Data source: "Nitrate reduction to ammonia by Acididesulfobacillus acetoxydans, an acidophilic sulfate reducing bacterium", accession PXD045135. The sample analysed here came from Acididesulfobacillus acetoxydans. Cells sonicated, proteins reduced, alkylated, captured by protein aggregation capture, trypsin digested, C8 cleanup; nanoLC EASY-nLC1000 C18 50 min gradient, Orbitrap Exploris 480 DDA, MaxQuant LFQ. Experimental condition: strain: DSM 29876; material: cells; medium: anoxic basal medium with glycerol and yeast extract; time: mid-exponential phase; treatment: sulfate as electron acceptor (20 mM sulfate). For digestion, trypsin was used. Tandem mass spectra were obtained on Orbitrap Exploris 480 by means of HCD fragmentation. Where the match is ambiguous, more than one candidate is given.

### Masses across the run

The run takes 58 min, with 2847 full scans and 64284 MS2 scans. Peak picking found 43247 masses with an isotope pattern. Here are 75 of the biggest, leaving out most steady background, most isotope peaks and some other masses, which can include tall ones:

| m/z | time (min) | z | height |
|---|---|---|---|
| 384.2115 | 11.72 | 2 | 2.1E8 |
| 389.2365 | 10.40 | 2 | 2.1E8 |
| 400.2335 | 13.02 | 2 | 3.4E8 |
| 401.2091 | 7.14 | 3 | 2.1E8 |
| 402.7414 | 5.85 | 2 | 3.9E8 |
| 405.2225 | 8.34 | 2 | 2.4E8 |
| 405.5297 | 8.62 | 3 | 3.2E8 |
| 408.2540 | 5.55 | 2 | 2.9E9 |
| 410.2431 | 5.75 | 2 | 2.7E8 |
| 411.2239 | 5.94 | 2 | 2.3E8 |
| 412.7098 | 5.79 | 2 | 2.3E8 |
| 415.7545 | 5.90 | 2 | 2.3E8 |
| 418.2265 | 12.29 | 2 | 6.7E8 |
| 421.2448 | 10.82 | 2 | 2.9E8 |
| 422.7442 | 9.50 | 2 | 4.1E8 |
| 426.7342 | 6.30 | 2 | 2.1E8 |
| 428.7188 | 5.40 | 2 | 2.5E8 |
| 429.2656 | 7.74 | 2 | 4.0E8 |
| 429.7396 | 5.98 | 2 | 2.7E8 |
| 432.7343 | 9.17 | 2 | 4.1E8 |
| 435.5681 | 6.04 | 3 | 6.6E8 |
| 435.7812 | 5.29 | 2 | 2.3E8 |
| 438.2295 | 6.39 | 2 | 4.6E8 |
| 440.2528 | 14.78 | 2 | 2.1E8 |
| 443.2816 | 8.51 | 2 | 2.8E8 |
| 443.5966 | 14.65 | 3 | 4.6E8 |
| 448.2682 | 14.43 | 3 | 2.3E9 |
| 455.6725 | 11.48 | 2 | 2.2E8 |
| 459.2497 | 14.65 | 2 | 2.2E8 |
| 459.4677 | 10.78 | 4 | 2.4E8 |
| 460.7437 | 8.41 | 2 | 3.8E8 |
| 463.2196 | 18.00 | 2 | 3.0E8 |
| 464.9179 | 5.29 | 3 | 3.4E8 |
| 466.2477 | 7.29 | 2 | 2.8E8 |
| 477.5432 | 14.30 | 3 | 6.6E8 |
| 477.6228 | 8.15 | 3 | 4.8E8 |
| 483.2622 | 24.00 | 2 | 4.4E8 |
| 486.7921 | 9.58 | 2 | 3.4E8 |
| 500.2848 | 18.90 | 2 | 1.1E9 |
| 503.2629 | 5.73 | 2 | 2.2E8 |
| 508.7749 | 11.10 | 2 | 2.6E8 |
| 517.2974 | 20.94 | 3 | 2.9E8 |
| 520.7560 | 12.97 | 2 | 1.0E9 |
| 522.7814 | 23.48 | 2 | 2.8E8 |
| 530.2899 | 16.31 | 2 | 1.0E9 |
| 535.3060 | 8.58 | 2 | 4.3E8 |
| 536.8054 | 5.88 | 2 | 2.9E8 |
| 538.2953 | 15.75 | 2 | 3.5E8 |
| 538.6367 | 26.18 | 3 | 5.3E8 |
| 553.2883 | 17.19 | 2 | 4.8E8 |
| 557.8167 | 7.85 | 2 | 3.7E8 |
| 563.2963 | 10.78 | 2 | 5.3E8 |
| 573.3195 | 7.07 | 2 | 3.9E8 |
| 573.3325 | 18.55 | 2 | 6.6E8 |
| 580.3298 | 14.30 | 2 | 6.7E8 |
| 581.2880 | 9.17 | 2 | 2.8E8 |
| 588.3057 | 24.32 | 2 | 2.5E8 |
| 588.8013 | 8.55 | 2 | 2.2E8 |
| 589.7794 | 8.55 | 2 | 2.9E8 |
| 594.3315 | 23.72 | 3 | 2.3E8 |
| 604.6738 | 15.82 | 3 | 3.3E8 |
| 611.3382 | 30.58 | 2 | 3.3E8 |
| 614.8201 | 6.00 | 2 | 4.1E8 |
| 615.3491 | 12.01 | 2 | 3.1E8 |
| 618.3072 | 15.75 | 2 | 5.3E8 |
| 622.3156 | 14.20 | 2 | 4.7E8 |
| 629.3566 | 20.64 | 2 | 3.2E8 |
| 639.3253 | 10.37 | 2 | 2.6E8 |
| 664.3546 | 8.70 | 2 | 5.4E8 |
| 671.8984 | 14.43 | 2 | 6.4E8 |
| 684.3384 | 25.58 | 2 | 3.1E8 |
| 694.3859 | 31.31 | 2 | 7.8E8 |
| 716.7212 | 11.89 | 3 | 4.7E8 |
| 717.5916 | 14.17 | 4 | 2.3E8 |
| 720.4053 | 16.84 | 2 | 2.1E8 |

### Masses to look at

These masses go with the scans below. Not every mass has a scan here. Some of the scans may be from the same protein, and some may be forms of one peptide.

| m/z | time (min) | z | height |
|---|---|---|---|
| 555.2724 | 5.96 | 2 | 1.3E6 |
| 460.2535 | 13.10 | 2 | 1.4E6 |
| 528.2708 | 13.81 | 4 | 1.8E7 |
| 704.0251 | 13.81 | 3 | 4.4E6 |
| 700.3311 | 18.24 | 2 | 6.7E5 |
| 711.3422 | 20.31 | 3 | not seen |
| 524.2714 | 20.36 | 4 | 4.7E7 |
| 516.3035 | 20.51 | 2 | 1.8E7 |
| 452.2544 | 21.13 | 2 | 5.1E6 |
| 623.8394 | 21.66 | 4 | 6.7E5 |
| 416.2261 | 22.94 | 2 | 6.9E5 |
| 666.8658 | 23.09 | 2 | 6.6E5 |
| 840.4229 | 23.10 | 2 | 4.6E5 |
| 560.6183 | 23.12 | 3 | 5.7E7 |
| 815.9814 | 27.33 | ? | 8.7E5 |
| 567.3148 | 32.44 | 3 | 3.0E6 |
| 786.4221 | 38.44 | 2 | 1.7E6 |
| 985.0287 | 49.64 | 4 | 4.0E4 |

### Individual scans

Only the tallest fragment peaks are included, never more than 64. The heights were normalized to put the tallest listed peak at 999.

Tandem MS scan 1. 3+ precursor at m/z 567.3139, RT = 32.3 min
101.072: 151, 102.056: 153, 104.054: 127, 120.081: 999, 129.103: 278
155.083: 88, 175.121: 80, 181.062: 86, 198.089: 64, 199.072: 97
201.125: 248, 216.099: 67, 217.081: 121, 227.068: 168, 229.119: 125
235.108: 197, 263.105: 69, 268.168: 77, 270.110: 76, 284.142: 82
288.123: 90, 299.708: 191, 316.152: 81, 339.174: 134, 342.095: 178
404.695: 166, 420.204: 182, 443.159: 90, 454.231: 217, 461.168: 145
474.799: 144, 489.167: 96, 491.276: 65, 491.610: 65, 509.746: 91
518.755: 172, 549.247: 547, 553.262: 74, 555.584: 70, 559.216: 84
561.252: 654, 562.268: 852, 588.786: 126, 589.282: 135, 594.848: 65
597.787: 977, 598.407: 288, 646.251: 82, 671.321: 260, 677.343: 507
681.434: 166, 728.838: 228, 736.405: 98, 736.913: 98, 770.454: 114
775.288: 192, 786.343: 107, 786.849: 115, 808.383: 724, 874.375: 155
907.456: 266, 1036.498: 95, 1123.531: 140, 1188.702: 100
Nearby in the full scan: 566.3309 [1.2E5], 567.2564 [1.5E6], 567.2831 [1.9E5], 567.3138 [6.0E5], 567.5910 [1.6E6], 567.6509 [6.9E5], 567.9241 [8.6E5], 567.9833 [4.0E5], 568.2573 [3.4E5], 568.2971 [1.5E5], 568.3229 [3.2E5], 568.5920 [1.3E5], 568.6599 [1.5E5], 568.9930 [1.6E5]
Call: VEPWTGFLGDPVVRK (high)
Source protein: CO-methylating acetyl-CoA synthase (DEACI_1304, A0A8S0WGF2)
Matched peaks:
| m/z | ion |
|---|---|
| 102.056 | imm(E) |
| 120.081 | imm(F) |
| 129.103 | y1-H2O |
| 201.125 | a2 |
| 229.119 | b2 |
| 299.708 | y5²⁺ |
| 491.276 | y13³⁺ |
| 491.610 | y13³⁺ M+1 |
| 594.848 | y11²⁺ |
| 598.407 | y5 |
| 736.405 | y13²⁺ |
| 736.913 | y13²⁺ M+1 |
| 770.454 | y7 |
Further peaks fit a co-eluting peptide: QDDFASEVMKEMNR (3+, m/z 567.26): y1 175.121, y3 420.204, y4 549.247, y5 677.343, y6 808.383, y7 907.456, y8 1036.498, y9 1123.531

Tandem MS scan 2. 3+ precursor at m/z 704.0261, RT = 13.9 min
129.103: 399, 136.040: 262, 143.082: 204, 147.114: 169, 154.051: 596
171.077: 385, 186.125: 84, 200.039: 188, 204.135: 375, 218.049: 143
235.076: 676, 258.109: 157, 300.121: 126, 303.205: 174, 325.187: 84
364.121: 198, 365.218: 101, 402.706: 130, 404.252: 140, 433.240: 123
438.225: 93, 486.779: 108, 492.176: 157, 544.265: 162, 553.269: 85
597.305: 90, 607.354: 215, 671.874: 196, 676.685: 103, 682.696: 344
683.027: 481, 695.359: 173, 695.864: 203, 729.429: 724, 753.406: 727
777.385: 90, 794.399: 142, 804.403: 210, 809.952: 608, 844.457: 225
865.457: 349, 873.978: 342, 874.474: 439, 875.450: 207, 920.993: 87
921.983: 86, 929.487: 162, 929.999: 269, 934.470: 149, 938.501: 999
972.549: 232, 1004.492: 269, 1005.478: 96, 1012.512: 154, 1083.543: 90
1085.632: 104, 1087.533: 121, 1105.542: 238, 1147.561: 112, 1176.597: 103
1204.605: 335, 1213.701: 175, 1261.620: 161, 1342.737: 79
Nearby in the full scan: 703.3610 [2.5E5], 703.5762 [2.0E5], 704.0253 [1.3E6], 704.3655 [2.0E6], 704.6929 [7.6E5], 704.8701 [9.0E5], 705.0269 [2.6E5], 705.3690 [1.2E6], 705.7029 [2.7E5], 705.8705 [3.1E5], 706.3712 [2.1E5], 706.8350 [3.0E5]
Call: SM[Oxidation]EQIYEGAIKDPAKQGTK (very high)
Source protein: CO-methylating acetyl-CoA synthase (DEACI_1304, A0A8S0WGF2)
Matched peaks:
| m/z | ion |
|---|---|
| 129.103 | y1-H2O |
| 147.114 | y1 |
| 171.077 | b2-CH4SO |
| 235.076 | b2 |
| 258.109 | internal EQ |
| 300.121 | b3-CH4SO |
| 364.121 | b3 |
| 365.218 | y7²⁺ |
| 433.240 | y4 |
| 486.779 | y9²⁺ |
| 492.176 | b4 |
| 607.354 | y12²⁺ |
| 671.874 | y13²⁺ |
| 682.696 | precursor-CH4SO³⁺ |
| 683.027 | precursor-CH4SO³⁺ M+1 |
| 729.429 | y7 |
| 753.406 | y14²⁺ |
| 809.952 | y15²⁺ |
| 844.457 | y8 |
| 865.457 | y16-NH3²⁺ |
| 873.978 | y16²⁺ |
| 874.474 | y16²⁺ M+1 |
| 929.487 | y17-H2O²⁺ |
| 929.999 | y17-NH3²⁺ |
| 938.501 | y17²⁺ |
| 972.549 | y9 |
| 1085.632 | y10 |
| 1213.701 | y12 |
| 1342.737 | y13 |
Further peaks fit a co-eluting peptide: RFTGENVAETVGK (2+, m/z 704.37): y2 204.135, y3 303.205, y4 404.252, b7 804.403, b9 1004.492, b11 1204.605, b12 1261.620

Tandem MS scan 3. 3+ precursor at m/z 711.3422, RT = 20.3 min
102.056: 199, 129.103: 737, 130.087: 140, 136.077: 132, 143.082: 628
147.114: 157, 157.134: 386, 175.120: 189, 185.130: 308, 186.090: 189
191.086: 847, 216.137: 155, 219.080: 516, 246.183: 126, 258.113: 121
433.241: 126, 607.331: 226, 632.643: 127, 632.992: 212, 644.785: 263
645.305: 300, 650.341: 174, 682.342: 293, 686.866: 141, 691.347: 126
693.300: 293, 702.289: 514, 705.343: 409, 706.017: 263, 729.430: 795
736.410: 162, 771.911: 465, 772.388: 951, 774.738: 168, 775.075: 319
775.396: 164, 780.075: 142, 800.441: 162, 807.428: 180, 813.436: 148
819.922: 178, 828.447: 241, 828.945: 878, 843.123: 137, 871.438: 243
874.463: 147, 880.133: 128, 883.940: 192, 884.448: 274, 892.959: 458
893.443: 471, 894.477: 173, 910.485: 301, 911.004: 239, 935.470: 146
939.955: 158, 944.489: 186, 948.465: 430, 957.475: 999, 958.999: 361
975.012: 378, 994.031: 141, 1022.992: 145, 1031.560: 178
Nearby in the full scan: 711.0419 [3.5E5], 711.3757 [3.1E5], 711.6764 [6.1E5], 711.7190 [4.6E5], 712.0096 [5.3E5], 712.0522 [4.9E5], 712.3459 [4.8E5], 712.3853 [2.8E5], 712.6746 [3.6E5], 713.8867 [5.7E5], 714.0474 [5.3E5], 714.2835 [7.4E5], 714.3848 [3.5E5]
Call: SMEQIYEGAIKDPAKQGTK and a calcium ion in place of two protons (+37.947 Da), position not fixed by the fragments (low)
Source protein: CO-methylating acetyl-CoA synthase (DEACI_1304, A0A8S0WGF2), if the peptide is right
Matched peaks:
| m/z | ion |
|---|---|
| 102.056 | imm(E) |
| 129.103 | y1-H2O |
| 130.087 | y1-NH3 |
| 136.077 | imm(Y) |
| 147.114 | y1 |
| 157.134 | internal AI-CO |
| 185.130 | internal AI |
| 186.090 | internal QG |
| 191.086 | a2 |
| 219.080 | b2 |
| 433.241 | y4 |
| 644.785 | b11²⁺ |
| 682.342 | y13-NH3²⁺ |
| 693.300 | b12-H2O²⁺ |
| 702.289 | b12²⁺ |
| 705.343 | precursor-H2O³⁺ |
| 729.430 | y7 |
| 772.388 | y14²⁺ |
| 819.922 | y15-H2O²⁺ |
| 883.940 | y16-H2O²⁺ |
| 884.448 | y16-NH3²⁺ |
| 892.959 | y16²⁺ |
| 948.465 | y17-H2O²⁺ |
| 957.475 | y17²⁺ |
| 1022.992 | y18²⁺ |

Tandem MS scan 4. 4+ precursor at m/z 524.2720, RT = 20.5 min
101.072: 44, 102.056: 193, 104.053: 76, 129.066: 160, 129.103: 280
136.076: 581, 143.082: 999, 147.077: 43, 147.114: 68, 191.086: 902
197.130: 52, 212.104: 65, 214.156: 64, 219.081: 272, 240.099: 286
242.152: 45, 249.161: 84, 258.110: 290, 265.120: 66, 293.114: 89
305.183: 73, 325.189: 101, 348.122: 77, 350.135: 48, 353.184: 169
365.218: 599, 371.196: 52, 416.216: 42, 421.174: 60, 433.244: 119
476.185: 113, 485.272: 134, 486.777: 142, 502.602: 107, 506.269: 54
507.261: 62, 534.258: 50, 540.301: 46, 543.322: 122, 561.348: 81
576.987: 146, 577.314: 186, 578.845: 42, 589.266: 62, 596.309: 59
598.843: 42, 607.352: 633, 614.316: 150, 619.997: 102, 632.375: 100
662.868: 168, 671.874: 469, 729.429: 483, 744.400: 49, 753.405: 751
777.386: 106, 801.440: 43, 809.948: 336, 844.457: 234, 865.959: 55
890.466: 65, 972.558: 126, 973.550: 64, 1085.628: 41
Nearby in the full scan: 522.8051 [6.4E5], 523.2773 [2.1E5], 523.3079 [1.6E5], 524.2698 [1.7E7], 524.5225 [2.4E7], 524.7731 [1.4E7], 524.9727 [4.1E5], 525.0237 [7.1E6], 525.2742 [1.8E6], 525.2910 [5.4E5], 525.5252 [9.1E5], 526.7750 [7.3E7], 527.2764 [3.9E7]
Relative to scan 2, the neutral mass is about 16.00 Da lighter. Recurring here: that scan's y8, y9, y9²⁺, y10, y12²⁺, y13²⁺, y14²⁺ and y15²⁺. Shifted by that mass: scan 2's b2 to 219.081, b3 to 348.122, b4 to 476.185.
Call: SMEQIYEGAIKDPAKQGTK (very high)
Source protein: CO-methylating acetyl-CoA synthase (DEACI_1304, A0A8S0WGF2)
Matched peaks:
| m/z | ion |
|---|---|
| 101.072 | imm(Q) |
| 102.056 | imm(E) |
| 104.053 | imm(M) |
| 129.066 | internal GA |
| 129.103 | y1-H2O |
| 136.076 | imm(Y) |
| 147.114 | y1 |
| 191.086 | a2 |
| 214.156 | internal QI-CO |
| 219.081 | b2 |
| 240.099 | internal EQ-H2O |
| 242.152 | internal QI |
| 258.110 | internal EQ |
| 265.120 | internal YE-CO |
| 293.114 | internal YE |
| 305.183 | y3 |
| 348.122 | b3 |
| 350.135 | internal YEG |
| 353.184 | internal EQI-H2O |
| 365.218 | y7²⁺ |
| 371.196 | internal EQI |
| 416.216 | y4-NH3 |
| 421.174 | internal YEGA |
| 433.244 | y4 |
| 476.185 | b4 |
| 486.777 | y9²⁺ |
| 502.602 | y14³⁺ |
| 534.258 | internal EQIY |
| 540.301 | y15³⁺ |
| 543.322 | y10²⁺ |
| 578.845 | y11²⁺ |
| 589.266 | b5 |
| 598.843 | y12-NH3²⁺ |
| 607.352 | y12²⁺ |
| 632.375 | y6 |
| 662.868 | y13-H2O²⁺ |
| 671.874 | y13²⁺ |
| 729.429 | y7 |
| 744.400 | y14-H2O²⁺ |
| 753.405 | y14²⁺ |
| 801.440 | y15-NH3²⁺ |
| 809.948 | y15²⁺ |
| 844.457 | y8 |
| 972.558 | y9 |
| 1085.628 | y10 |

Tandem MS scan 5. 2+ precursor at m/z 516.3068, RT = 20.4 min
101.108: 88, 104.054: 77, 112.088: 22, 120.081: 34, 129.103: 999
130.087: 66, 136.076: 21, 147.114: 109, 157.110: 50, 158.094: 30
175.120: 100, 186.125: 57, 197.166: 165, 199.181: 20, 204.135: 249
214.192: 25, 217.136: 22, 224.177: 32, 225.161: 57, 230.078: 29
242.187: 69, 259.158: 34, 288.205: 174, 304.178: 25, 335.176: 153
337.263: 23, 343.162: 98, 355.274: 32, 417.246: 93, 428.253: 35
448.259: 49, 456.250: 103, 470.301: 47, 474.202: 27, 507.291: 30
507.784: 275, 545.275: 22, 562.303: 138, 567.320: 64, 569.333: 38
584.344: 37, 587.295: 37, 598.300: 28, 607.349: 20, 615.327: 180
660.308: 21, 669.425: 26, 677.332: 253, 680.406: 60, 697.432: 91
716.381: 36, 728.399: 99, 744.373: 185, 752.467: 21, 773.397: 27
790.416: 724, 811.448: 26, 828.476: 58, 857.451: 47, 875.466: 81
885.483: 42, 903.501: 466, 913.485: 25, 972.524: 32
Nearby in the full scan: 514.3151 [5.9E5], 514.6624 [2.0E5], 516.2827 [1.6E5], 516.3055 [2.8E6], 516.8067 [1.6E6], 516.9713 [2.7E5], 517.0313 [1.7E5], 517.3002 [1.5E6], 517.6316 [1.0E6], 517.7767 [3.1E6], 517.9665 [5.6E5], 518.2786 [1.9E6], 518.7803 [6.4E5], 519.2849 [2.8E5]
Call: KLIDNLMGK (high)
Source protein: CO-methylating acetyl-CoA synthase (DEACI_1304, A0A8S0WGF2)
Matched peaks:
| m/z | ion |
|---|---|
| 101.108 | a1 |
| 104.054 | imm(M) |
| 129.103 | y1-H2O |
| 130.087 | y1-NH3 |
| 147.114 | y1 |
| 186.125 | y2-H2O |
| 204.135 | y2 |
| 214.192 | a2 |
| 224.177 | b2-H2O |
| 225.161 | b2-NH3 |
| 230.078 | internal DN |
| 242.187 | b2 |
| 335.176 | y3 |
| 337.263 | b3-H2O |
| 343.162 | internal IDN |
| 355.274 | b3 |
| 448.259 | y4 |
| 456.250 | internal LIDN |
| 470.301 | b4 |
| 474.202 | internal DNLM |
| 507.291 | precursor-H2O²⁺ |
| 507.784 | precursor-NH3²⁺ |
| 545.275 | y5-NH3 |
| 562.303 | y5 |
| 567.320 | b5-NH3 |
| 584.344 | b5 |
| 660.308 | y6-NH3 |
| 677.332 | y6 |
| 680.406 | b6-NH3 |
| 697.432 | b6 |
| 773.397 | y7-NH3 |
| 790.416 | y7 |
| 811.448 | b7-NH3 |
| 828.476 | b7 |
| 885.483 | b8 |
| 903.501 | y8 |
Further peaks fit a co-eluting peptide: RFPVDELR (2+, m/z 516.29): y1 175.120, y2 288.205, b2 304.178, y3 417.246, b5 615.327, y6 728.399, b6 744.373, b7 857.451, y7 875.466

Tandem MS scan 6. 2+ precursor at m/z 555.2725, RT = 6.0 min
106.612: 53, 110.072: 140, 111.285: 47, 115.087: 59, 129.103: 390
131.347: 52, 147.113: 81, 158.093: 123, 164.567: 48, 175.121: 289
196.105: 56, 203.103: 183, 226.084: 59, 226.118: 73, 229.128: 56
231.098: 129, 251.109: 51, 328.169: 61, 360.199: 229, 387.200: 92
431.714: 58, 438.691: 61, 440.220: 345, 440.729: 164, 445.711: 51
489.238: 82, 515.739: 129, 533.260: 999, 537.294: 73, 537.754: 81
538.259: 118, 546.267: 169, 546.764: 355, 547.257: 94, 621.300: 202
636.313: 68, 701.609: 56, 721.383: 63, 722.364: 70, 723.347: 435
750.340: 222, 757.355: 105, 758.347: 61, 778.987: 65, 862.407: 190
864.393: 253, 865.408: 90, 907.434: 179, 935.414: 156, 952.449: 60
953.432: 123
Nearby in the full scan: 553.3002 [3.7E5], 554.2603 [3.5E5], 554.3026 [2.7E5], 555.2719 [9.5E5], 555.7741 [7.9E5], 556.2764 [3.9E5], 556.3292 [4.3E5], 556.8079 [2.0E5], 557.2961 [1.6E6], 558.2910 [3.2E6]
Call: TERSFENAR (very high)
Source protein: CO-methylating acetyl-CoA synthase (DEACI_1304, A0A8S0WGF2)
Matched peaks:
| m/z | ion |
|---|---|
| 158.093 | y1-NH3 |
| 175.121 | y1 |
| 203.103 | a2 |
| 229.128 | y2-NH3 |
| 231.098 | b2 |
| 360.199 | y3 |
| 387.200 | b3 |
| 431.714 | y7-NH3²⁺ |
| 440.220 | y7²⁺ |
| 489.238 | y4 |
| 546.267 | precursor-H2O²⁺ |
| 546.764 | precursor-NH3²⁺ |
| 621.300 | b5 |
| 636.313 | y5 |
| 723.347 | y6 |
| 750.340 | b6 |
| 862.407 | y7-NH3 |
| 864.393 | b7 |
| 907.434 | a8 |
| 935.414 | b8 |

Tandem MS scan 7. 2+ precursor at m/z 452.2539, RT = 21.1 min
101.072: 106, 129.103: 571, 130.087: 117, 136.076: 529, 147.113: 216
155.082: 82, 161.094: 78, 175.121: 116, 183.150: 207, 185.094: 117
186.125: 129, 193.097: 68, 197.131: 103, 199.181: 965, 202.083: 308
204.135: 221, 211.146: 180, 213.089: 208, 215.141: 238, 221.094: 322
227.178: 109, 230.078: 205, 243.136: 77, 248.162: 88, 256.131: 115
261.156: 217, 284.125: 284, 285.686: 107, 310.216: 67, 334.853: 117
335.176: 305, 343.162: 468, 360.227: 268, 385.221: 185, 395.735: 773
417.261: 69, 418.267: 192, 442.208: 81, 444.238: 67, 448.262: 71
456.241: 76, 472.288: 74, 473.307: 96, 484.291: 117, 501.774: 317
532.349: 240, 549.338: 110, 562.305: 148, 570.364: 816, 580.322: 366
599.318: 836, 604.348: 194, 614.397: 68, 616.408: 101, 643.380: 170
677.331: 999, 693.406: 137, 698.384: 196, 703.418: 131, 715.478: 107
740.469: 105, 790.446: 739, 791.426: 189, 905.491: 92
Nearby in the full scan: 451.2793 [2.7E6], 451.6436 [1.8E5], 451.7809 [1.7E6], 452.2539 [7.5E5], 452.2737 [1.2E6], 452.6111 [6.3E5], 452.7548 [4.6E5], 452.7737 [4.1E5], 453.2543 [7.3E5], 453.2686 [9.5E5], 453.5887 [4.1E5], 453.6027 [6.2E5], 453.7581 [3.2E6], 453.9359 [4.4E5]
Compared with scan 5, this peptide measures about 128.11 Da lighter. Recurring here: that scan's y1, y2, y3, y4, y5 and y6.
Call: LIDNLMGK (very high)
Source protein: CO-methylating acetyl-CoA synthase (DEACI_1304, A0A8S0WGF2)
Matched peaks:
| m/z | ion |
|---|---|
| 129.103 | y1-H2O |
| 130.087 | y1-NH3 |
| 147.113 | y1 |
| 186.125 | y2-H2O |
| 199.181 | a2 |
| 204.135 | y2 |
| 227.178 | b2 |
| 335.176 | y3 |
| 343.162 | internal IDN |
| 448.262 | y4 |
| 562.305 | y5 |
| 677.331 | y6 |

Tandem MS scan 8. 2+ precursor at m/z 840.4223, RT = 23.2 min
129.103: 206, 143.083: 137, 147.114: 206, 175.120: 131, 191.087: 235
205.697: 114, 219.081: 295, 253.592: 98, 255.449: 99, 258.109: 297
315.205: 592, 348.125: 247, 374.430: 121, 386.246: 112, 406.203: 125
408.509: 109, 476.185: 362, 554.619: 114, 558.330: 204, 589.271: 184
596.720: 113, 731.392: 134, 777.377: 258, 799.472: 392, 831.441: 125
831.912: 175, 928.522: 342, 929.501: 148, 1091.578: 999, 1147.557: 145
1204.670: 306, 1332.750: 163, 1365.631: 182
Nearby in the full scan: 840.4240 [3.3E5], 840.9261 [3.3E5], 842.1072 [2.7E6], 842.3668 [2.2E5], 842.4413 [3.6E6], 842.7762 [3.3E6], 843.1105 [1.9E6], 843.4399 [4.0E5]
Compared with scan 4, this peptide measures about 414.23 Da lighter. The peaks in common include scan 4's b2, b3, b4, b5 and y1. Moved by the same mass: scan 4's y7 to 315.205 (y3 here), y9 to 558.330 (y5 here).
Call: SMEQIYEGAIKDPAK (very high)
Source protein: CO-methylating acetyl-CoA synthase (DEACI_1304, A0A8S0WGF2)
Matched peaks:
| m/z | ion |
|---|---|
| 129.103 | y1-H2O |
| 147.114 | y1 |
| 191.087 | a2 |
| 219.081 | b2 |
| 258.109 | internal EQ |
| 315.205 | y3 |
| 348.125 | b3 |
| 406.203 | internal IYE |
| 476.185 | b4 |
| 558.330 | y5 |
| 589.271 | b5 |
| 731.392 | y13²⁺ |
| 799.472 | y8 |
| 831.912 | precursor-NH3²⁺ |
| 928.522 | y9 |
| 1091.578 | y10 |
| 1204.670 | y11 |

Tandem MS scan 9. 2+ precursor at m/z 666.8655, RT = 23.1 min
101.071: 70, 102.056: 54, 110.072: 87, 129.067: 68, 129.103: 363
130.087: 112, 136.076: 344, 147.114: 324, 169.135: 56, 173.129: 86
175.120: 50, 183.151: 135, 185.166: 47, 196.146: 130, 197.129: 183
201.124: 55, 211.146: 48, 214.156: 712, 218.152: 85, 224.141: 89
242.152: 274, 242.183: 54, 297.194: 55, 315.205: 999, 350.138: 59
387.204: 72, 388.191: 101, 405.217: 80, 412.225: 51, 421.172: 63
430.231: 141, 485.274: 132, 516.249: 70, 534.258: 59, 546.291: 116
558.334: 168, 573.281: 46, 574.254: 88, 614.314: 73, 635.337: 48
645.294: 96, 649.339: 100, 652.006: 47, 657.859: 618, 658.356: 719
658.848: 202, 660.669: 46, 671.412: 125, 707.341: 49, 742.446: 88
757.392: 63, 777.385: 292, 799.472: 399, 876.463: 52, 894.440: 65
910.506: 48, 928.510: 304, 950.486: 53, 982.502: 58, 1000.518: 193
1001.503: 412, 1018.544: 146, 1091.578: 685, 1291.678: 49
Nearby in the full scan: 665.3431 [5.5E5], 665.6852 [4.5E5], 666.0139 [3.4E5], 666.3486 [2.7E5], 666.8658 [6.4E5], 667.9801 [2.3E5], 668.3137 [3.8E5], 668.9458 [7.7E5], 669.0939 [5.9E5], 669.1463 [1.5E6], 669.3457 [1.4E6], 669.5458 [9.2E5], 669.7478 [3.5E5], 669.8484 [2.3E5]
Relative to scan 8, the neutral mass is about 347.11 Da lighter. The two peak together, so the shorter may have broken off the longer in the ion source. Shared peaks include scan 8's y1, y3, y5, y8, y9 and y10. Shifted by that mass: scan 8's b5 to 242.152 (b2 here).
Call: QIYEGAIKDPAK (very high)
Source protein: CO-methylating acetyl-CoA synthase (DEACI_1304, A0A8S0WGF2)
Matched peaks:
| m/z | ion |
|---|---|
| 101.071 | a1 |
| 102.056 | imm(E) |
| 129.067 | internal GA |
| 129.103 | y1-H2O |
| 130.087 | y1-NH3 |
| 136.076 | imm(Y) |
| 147.114 | y1 |
| 201.124 | y2-NH3 |
| 214.156 | a2 |
| 218.152 | y2 |
| 224.141 | b2-H2O |
| 242.152 | b2 |
| 297.194 | y3-H2O |
| 315.205 | y3 |
| 350.138 | internal YEG |
| 387.204 | b3-H2O |
| 388.191 | b3-NH3 |
| 405.217 | b3 |
| 412.225 | y4-H2O |
| 421.172 | internal YEGA |
| 430.231 | y4 |
| 516.249 | b4-H2O |
| 534.258 | b4 |
| 546.291 | y10²⁺ |
| 558.334 | y5 |
| 574.254 | b5-NH3 |
| 645.294 | b6-NH3 |
| 657.859 | precursor-H2O²⁺ |
| 658.356 | precursor-NH3²⁺ |
| 671.412 | y6 |
| 742.446 | y7 |
| 757.392 | b7-H2O |
| 799.472 | y8 |
| 910.506 | y9-H2O |
| 928.510 | y9 |
| 1000.518 | b9-H2O |
| 1001.503 | b9-NH3 |
| 1091.578 | y10 |

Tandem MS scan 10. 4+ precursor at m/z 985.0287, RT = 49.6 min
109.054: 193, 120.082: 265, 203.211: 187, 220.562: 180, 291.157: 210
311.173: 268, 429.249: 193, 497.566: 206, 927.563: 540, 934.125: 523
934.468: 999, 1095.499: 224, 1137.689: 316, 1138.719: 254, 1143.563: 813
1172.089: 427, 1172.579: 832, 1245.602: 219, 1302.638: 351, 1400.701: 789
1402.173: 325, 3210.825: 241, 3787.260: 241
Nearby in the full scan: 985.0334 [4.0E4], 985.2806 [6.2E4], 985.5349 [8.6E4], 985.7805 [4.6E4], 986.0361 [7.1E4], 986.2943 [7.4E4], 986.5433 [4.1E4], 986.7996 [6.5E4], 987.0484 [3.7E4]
Call: GIKLTSVEVPIPVNFGPAFEGETIRKGDTYVEFGGGR (low)
Source protein: CO-methylating acetyl-CoA synthase (DEACI_1304, A0A8S0WGF2), if the peptide is right
Matched peaks:
| m/z | ion |
|---|---|
| 120.082 | imm(F) |
| 311.173 | internal PVN |
| 927.563 | b9 |
| 934.125 | y26³⁺ |
| 934.468 | y26³⁺ M+1 |
| 1137.689 | b11 |
| 1143.563 | y21²⁺ |
| 1172.089 | y22²⁺ |
| 1245.602 | y23²⁺ |
| 1302.638 | y24²⁺ |
| 1400.701 | y26²⁺ |

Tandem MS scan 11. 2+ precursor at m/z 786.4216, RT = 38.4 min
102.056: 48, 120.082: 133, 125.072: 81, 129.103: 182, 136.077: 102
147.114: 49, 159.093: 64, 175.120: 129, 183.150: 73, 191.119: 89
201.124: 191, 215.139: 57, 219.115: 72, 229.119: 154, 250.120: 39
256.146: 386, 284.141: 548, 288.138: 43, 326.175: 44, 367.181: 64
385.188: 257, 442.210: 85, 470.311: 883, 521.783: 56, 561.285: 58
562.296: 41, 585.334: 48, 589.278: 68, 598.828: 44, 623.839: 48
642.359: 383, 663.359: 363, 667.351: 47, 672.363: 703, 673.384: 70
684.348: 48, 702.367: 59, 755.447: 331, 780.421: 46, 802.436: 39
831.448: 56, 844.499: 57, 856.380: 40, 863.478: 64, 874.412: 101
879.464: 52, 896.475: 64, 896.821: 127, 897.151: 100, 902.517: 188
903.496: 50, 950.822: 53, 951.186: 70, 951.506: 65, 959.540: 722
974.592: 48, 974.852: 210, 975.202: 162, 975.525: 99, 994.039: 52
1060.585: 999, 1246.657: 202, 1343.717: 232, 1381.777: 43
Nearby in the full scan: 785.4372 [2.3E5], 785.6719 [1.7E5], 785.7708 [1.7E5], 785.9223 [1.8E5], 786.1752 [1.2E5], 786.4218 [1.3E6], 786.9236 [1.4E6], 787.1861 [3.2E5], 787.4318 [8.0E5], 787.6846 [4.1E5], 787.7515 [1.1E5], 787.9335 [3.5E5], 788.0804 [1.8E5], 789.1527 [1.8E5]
Against scan 1, this peptide measures about 128.09 Da lighter. The peaks in common include scan 1's b2. Shifted by that mass, divided by the ion's charge: that scan's y5 to 470.311 (y4 here), y7 to 642.359 (y6 here), y13²⁺ to 672.363 (y12²⁺ here).
Call: VEPWTGFLGDPVVR (very high)
Source protein: CO-methylating acetyl-CoA synthase (DEACI_1304, A0A8S0WGF2)
Matched peaks:
| m/z | ion |
|---|---|
| 102.056 | imm(E) |
| 120.082 | imm(F) |
| 159.093 | imm(W) |
| 175.120 | y1 |
| 201.124 | a2 |
| 229.119 | b2 |
| 256.146 | internal PW-CO |
| 284.141 | internal PW |
| 288.138 | internal WT |
| 326.175 | b3 |
| 367.181 | internal PWT-H2O |
| 385.188 | internal PWT |
| 442.210 | internal PWTG |
| 470.311 | y4 |
| 521.783 | y10-H2O²⁺ |
| 585.334 | y5 |
| 589.278 | internal PWTGF |
| 623.839 | y11²⁺ |
| 642.359 | y6 |
| 663.359 | y12-H2O²⁺ |
| 672.363 | y12²⁺ |
| 702.367 | internal PWTGFL |
| 755.447 | y7 |
| 902.517 | y8 |
| 959.540 | y9 |
| 1060.585 | y10 |
| 1246.657 | y11 |
| 1343.717 | y12 |

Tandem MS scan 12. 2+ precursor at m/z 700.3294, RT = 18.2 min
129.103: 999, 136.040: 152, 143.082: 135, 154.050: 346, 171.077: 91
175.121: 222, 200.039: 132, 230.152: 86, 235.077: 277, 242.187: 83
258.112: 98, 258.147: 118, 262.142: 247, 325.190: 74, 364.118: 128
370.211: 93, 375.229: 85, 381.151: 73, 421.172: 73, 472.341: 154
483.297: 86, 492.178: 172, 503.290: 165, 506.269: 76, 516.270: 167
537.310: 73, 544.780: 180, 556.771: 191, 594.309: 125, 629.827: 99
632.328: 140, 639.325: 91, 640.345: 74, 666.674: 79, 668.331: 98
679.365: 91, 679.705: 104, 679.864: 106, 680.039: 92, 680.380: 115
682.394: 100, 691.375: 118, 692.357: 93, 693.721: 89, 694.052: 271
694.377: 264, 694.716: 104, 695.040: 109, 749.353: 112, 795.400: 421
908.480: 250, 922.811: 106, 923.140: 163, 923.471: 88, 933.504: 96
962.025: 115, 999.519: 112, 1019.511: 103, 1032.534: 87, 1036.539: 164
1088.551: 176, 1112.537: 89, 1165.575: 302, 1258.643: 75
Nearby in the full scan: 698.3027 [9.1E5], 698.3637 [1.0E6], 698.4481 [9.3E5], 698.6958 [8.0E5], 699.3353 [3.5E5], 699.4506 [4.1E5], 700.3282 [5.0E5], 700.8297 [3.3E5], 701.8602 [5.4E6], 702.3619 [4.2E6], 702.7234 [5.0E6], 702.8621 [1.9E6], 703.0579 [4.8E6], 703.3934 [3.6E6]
Compared with scan 2, the neutral mass is about 710.41 Da lighter. The peaks in common include scan 2's b2, b3 and b4. Moved by the same mass: that scan's y9 to 262.142 (y2 here), y10 to 375.229 (y3 here), y12 to 503.290 (y5 here), y13 to 632.328 (y6 here).
Call: SM[Oxidation]EQIYEGAIKD (very high)
Source protein: CO-methylating acetyl-CoA synthase (DEACI_1304, A0A8S0WGF2)
Matched peaks:
| m/z | ion |
|---|---|
| 171.077 | b2-CH4SO |
| 235.077 | b2 |
| 258.112 | internal EGA |
| 262.142 | y2 |
| 364.118 | b3 |
| 375.229 | y3 |
| 421.172 | internal YEGA |
| 492.178 | b4 |
| 503.290 | y5 |
| 632.328 | y6 |
| 668.331 | precursor-CH4SO²⁺ |
| 795.400 | y7 |
| 908.480 | y8 |
| 1019.511 | y9-NH3 |
| 1036.539 | y9 |
| 1165.575 | y10 |

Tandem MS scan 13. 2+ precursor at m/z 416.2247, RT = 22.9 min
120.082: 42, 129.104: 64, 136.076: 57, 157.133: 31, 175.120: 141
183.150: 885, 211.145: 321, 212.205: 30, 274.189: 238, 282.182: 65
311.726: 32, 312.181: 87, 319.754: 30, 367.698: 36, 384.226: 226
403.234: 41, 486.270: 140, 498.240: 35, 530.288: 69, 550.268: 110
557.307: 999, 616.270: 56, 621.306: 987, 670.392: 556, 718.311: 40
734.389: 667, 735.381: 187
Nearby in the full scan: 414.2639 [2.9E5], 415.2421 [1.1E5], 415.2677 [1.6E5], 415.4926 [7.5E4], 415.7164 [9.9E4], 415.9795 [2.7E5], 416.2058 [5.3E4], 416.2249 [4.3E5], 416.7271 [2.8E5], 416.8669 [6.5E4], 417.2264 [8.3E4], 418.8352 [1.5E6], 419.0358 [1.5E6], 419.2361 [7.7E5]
Call: PLAM[Oxidation]EVR (very high)
Source protein: CO-methylating acetyl-CoA synthase (DEACI_1304, A0A8S0WGF2)
Matched peaks:
| m/z | ion |
|---|---|
| 175.120 | y1 |
| 183.150 | a2 |
| 211.145 | b2 |
| 274.189 | y2 |
| 282.182 | b3 |
| 367.698 | y6²⁺ |
| 384.226 | precursor-CH4SO²⁺ |
| 403.234 | y3 |
| 486.270 | y4-CH4SO |
| 550.268 | y4 |
| 557.307 | y5-CH4SO |
| 621.306 | y5 |
| 670.392 | y6-CH4SO |
| 734.389 | y6 |

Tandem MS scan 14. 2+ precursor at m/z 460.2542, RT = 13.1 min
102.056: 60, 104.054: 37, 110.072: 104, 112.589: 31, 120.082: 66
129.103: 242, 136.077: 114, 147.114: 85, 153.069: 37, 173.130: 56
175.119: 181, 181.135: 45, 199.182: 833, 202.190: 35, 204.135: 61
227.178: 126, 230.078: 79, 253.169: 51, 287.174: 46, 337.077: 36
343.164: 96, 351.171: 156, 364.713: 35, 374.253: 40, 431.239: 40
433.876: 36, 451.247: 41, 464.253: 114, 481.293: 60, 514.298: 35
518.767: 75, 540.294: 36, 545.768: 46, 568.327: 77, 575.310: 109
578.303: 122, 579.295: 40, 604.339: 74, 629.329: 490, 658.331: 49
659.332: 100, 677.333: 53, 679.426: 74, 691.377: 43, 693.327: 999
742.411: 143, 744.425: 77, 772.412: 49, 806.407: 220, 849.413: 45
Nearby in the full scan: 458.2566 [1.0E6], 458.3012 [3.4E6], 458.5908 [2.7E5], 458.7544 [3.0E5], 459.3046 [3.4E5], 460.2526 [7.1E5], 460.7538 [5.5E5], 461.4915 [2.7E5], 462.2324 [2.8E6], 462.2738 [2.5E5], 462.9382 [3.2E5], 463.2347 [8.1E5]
Relative to scan 7, the neutral mass is about 16.00 Da heavier. Shared peaks include that scan's b2, y1 and y2. Moved by the same mass: that scan's y3 to 351.171, y4 to 464.253, y5 to 578.303, y6 to 693.327.
Call: LIDNLM[Oxidation]GK (very high)
Source protein: CO-methylating acetyl-CoA synthase (DEACI_1304, A0A8S0WGF2)
Matched peaks:
| m/z | ion |
|---|---|
| 104.054 | imm(M) |
| 129.103 | y1-H2O |
| 147.114 | y1 |
| 199.182 | a2 |
| 204.135 | y2 |
| 227.178 | b2 |
| 230.078 | internal DN |
| 287.174 | y3-CH4SO |
| 343.164 | internal IDN |
| 351.171 | y3 |
| 451.247 | precursor-H2O²⁺ |
| 464.253 | y4 |
| 514.298 | y5-CH4SO |
| 578.303 | y5 |
| 629.329 | y6-CH4SO |
| 693.327 | y6 |
| 742.411 | y7-CH4SO |
| 806.407 | y7 |

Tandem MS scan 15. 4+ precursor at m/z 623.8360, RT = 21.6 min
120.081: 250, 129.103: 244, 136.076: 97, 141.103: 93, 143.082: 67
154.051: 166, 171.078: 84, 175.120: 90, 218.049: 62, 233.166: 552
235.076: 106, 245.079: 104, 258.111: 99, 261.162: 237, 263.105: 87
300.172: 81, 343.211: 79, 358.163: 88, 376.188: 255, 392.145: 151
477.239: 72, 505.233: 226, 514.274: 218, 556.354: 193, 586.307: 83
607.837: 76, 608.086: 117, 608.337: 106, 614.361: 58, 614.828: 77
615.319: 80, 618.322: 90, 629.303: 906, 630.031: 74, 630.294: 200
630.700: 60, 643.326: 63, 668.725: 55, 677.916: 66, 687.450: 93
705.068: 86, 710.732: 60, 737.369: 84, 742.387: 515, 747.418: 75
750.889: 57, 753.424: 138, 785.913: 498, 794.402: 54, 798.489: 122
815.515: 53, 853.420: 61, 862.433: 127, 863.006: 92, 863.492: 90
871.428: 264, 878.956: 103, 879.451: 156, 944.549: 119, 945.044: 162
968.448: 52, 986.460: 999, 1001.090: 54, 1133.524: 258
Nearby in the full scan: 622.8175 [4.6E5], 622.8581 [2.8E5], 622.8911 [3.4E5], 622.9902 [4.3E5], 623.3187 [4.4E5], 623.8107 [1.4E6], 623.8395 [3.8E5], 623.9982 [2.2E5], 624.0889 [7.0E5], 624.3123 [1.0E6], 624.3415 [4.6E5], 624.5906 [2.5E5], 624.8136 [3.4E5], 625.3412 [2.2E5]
Relative to scan 2, this peptide measures about 382.26 Da heavier. The peaks in common include that scan's b2. Moved by the same mass, divided by the ion's charge: that scan's y4 to 815.515 (y7 here), y7²⁺ to 556.354 (y10²⁺ here), y9²⁺ to 677.916 (y12²⁺ here), y12²⁺ to 798.489 (y15²⁺ here), y13²⁺ to 863.006 (y16²⁺ here).
Call: SM[Oxidation]EQIYEGAIKDPAKQGTKLLR (high)
Source protein: CO-methylating acetyl-CoA synthase (DEACI_1304, A0A8S0WGF2)
Matched peaks:
| m/z | ion |
|---|---|
| 136.076 | imm(Y) |
| 171.078 | b2-CH4SO |
| 175.120 | y1 |
| 235.076 | b2 |
| 556.354 | y10²⁺ |
| 607.837 | precursor-CH4SO⁴⁺ |
| 608.086 | precursor-CH4SO⁴⁺ M+1 |
| 608.337 | precursor-CH4SO⁴⁺ M+2 |
| 630.031 | y17³⁺ |
| 677.916 | y12²⁺ |
| 687.450 | y6 |
| 753.424 | y20³⁺ |
| 798.489 | y15²⁺ |
| 815.515 | y7 |
| 863.006 | y16²⁺ |
| 944.549 | y17²⁺ |
| 945.044 | y17²⁺ M+1 |
| 1001.090 | y18²⁺ |
Further peaks fit a co-eluting peptide: IFDELNGNPAR (2+, m/z 623.32): b2 261.162, y3 343.211, b3 376.188, b4 505.233, y5 514.274, b5 618.322

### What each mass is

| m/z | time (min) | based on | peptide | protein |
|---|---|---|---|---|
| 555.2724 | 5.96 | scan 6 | TERSFENAR | CO-methylating acetyl-CoA synthase (A0A8S0WGF2) |
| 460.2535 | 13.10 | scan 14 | LIDNLM[Oxidation]GK | CO-methylating acetyl-CoA synthase (A0A8S0WGF2) |
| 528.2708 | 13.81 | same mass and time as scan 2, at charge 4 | SM[Oxidation]EQIYEGAIKDPAKQGTK | CO-methylating acetyl-CoA synthase (A0A8S0WGF2) |
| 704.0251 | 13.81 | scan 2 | SM[Oxidation]EQIYEGAIKDPAKQGTK | CO-methylating acetyl-CoA synthase (A0A8S0WGF2) |
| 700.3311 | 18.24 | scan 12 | SM[Oxidation]EQIYEGAIKD | CO-methylating acetyl-CoA synthase (A0A8S0WGF2) |
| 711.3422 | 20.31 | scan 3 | SMEQIYEGAIKDPAKQGTK with a calcium ion in place of two protons (+37.947 Da) (unlocalised) (only a guess) | CO-methylating acetyl-CoA synthase (A0A8S0WGF2), if the peptide is right |
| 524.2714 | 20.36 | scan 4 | SMEQIYEGAIKDPAKQGTK | CO-methylating acetyl-CoA synthase (A0A8S0WGF2) |
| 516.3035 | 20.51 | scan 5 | KLIDNLMGK | CO-methylating acetyl-CoA synthase (A0A8S0WGF2) |
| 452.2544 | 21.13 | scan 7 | LIDNLMGK | CO-methylating acetyl-CoA synthase (A0A8S0WGF2) |
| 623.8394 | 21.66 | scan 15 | SM[Oxidation]EQIYEGAIKDPAKQGTKLLR | CO-methylating acetyl-CoA synthase (A0A8S0WGF2) |
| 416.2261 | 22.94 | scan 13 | PLAM[Oxidation]EVR | CO-methylating acetyl-CoA synthase (A0A8S0WGF2) |
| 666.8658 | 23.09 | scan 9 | QIYEGAIKDPAK | CO-methylating acetyl-CoA synthase (A0A8S0WGF2) |
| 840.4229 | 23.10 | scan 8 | SMEQIYEGAIKDPAK | CO-methylating acetyl-CoA synthase (A0A8S0WGF2) |
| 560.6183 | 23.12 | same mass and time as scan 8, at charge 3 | SMEQIYEGAIKDPAK | CO-methylating acetyl-CoA synthase (A0A8S0WGF2) |
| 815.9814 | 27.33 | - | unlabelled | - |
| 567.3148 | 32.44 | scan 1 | VEPWTGFLGDPVVRK | CO-methylating acetyl-CoA synthase (A0A8S0WGF2) |
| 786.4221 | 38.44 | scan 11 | VEPWTGFLGDPVVR | CO-methylating acetyl-CoA synthase (A0A8S0WGF2) |
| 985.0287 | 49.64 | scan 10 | GIKLTSVEVPIPVNFGPAFEGETIRKGDTYVEFGGGR (uncertain) | CO-methylating acetyl-CoA synthase (A0A8S0WGF2), if the peptide is right |

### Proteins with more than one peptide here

- Scans 1, 2, 4, 5, 6, 7, 8, 9, 11, 12, 13, 14 and 15: 11 peptides of CO-methylating acetyl-CoA synthase (DEACI_1304, A0A8S0WGF2). These scans cover residues 2-23, 92-100, 126-140, 168-176 and 300-306 of its 726 residues. Scans 3 and 10 may belong here too.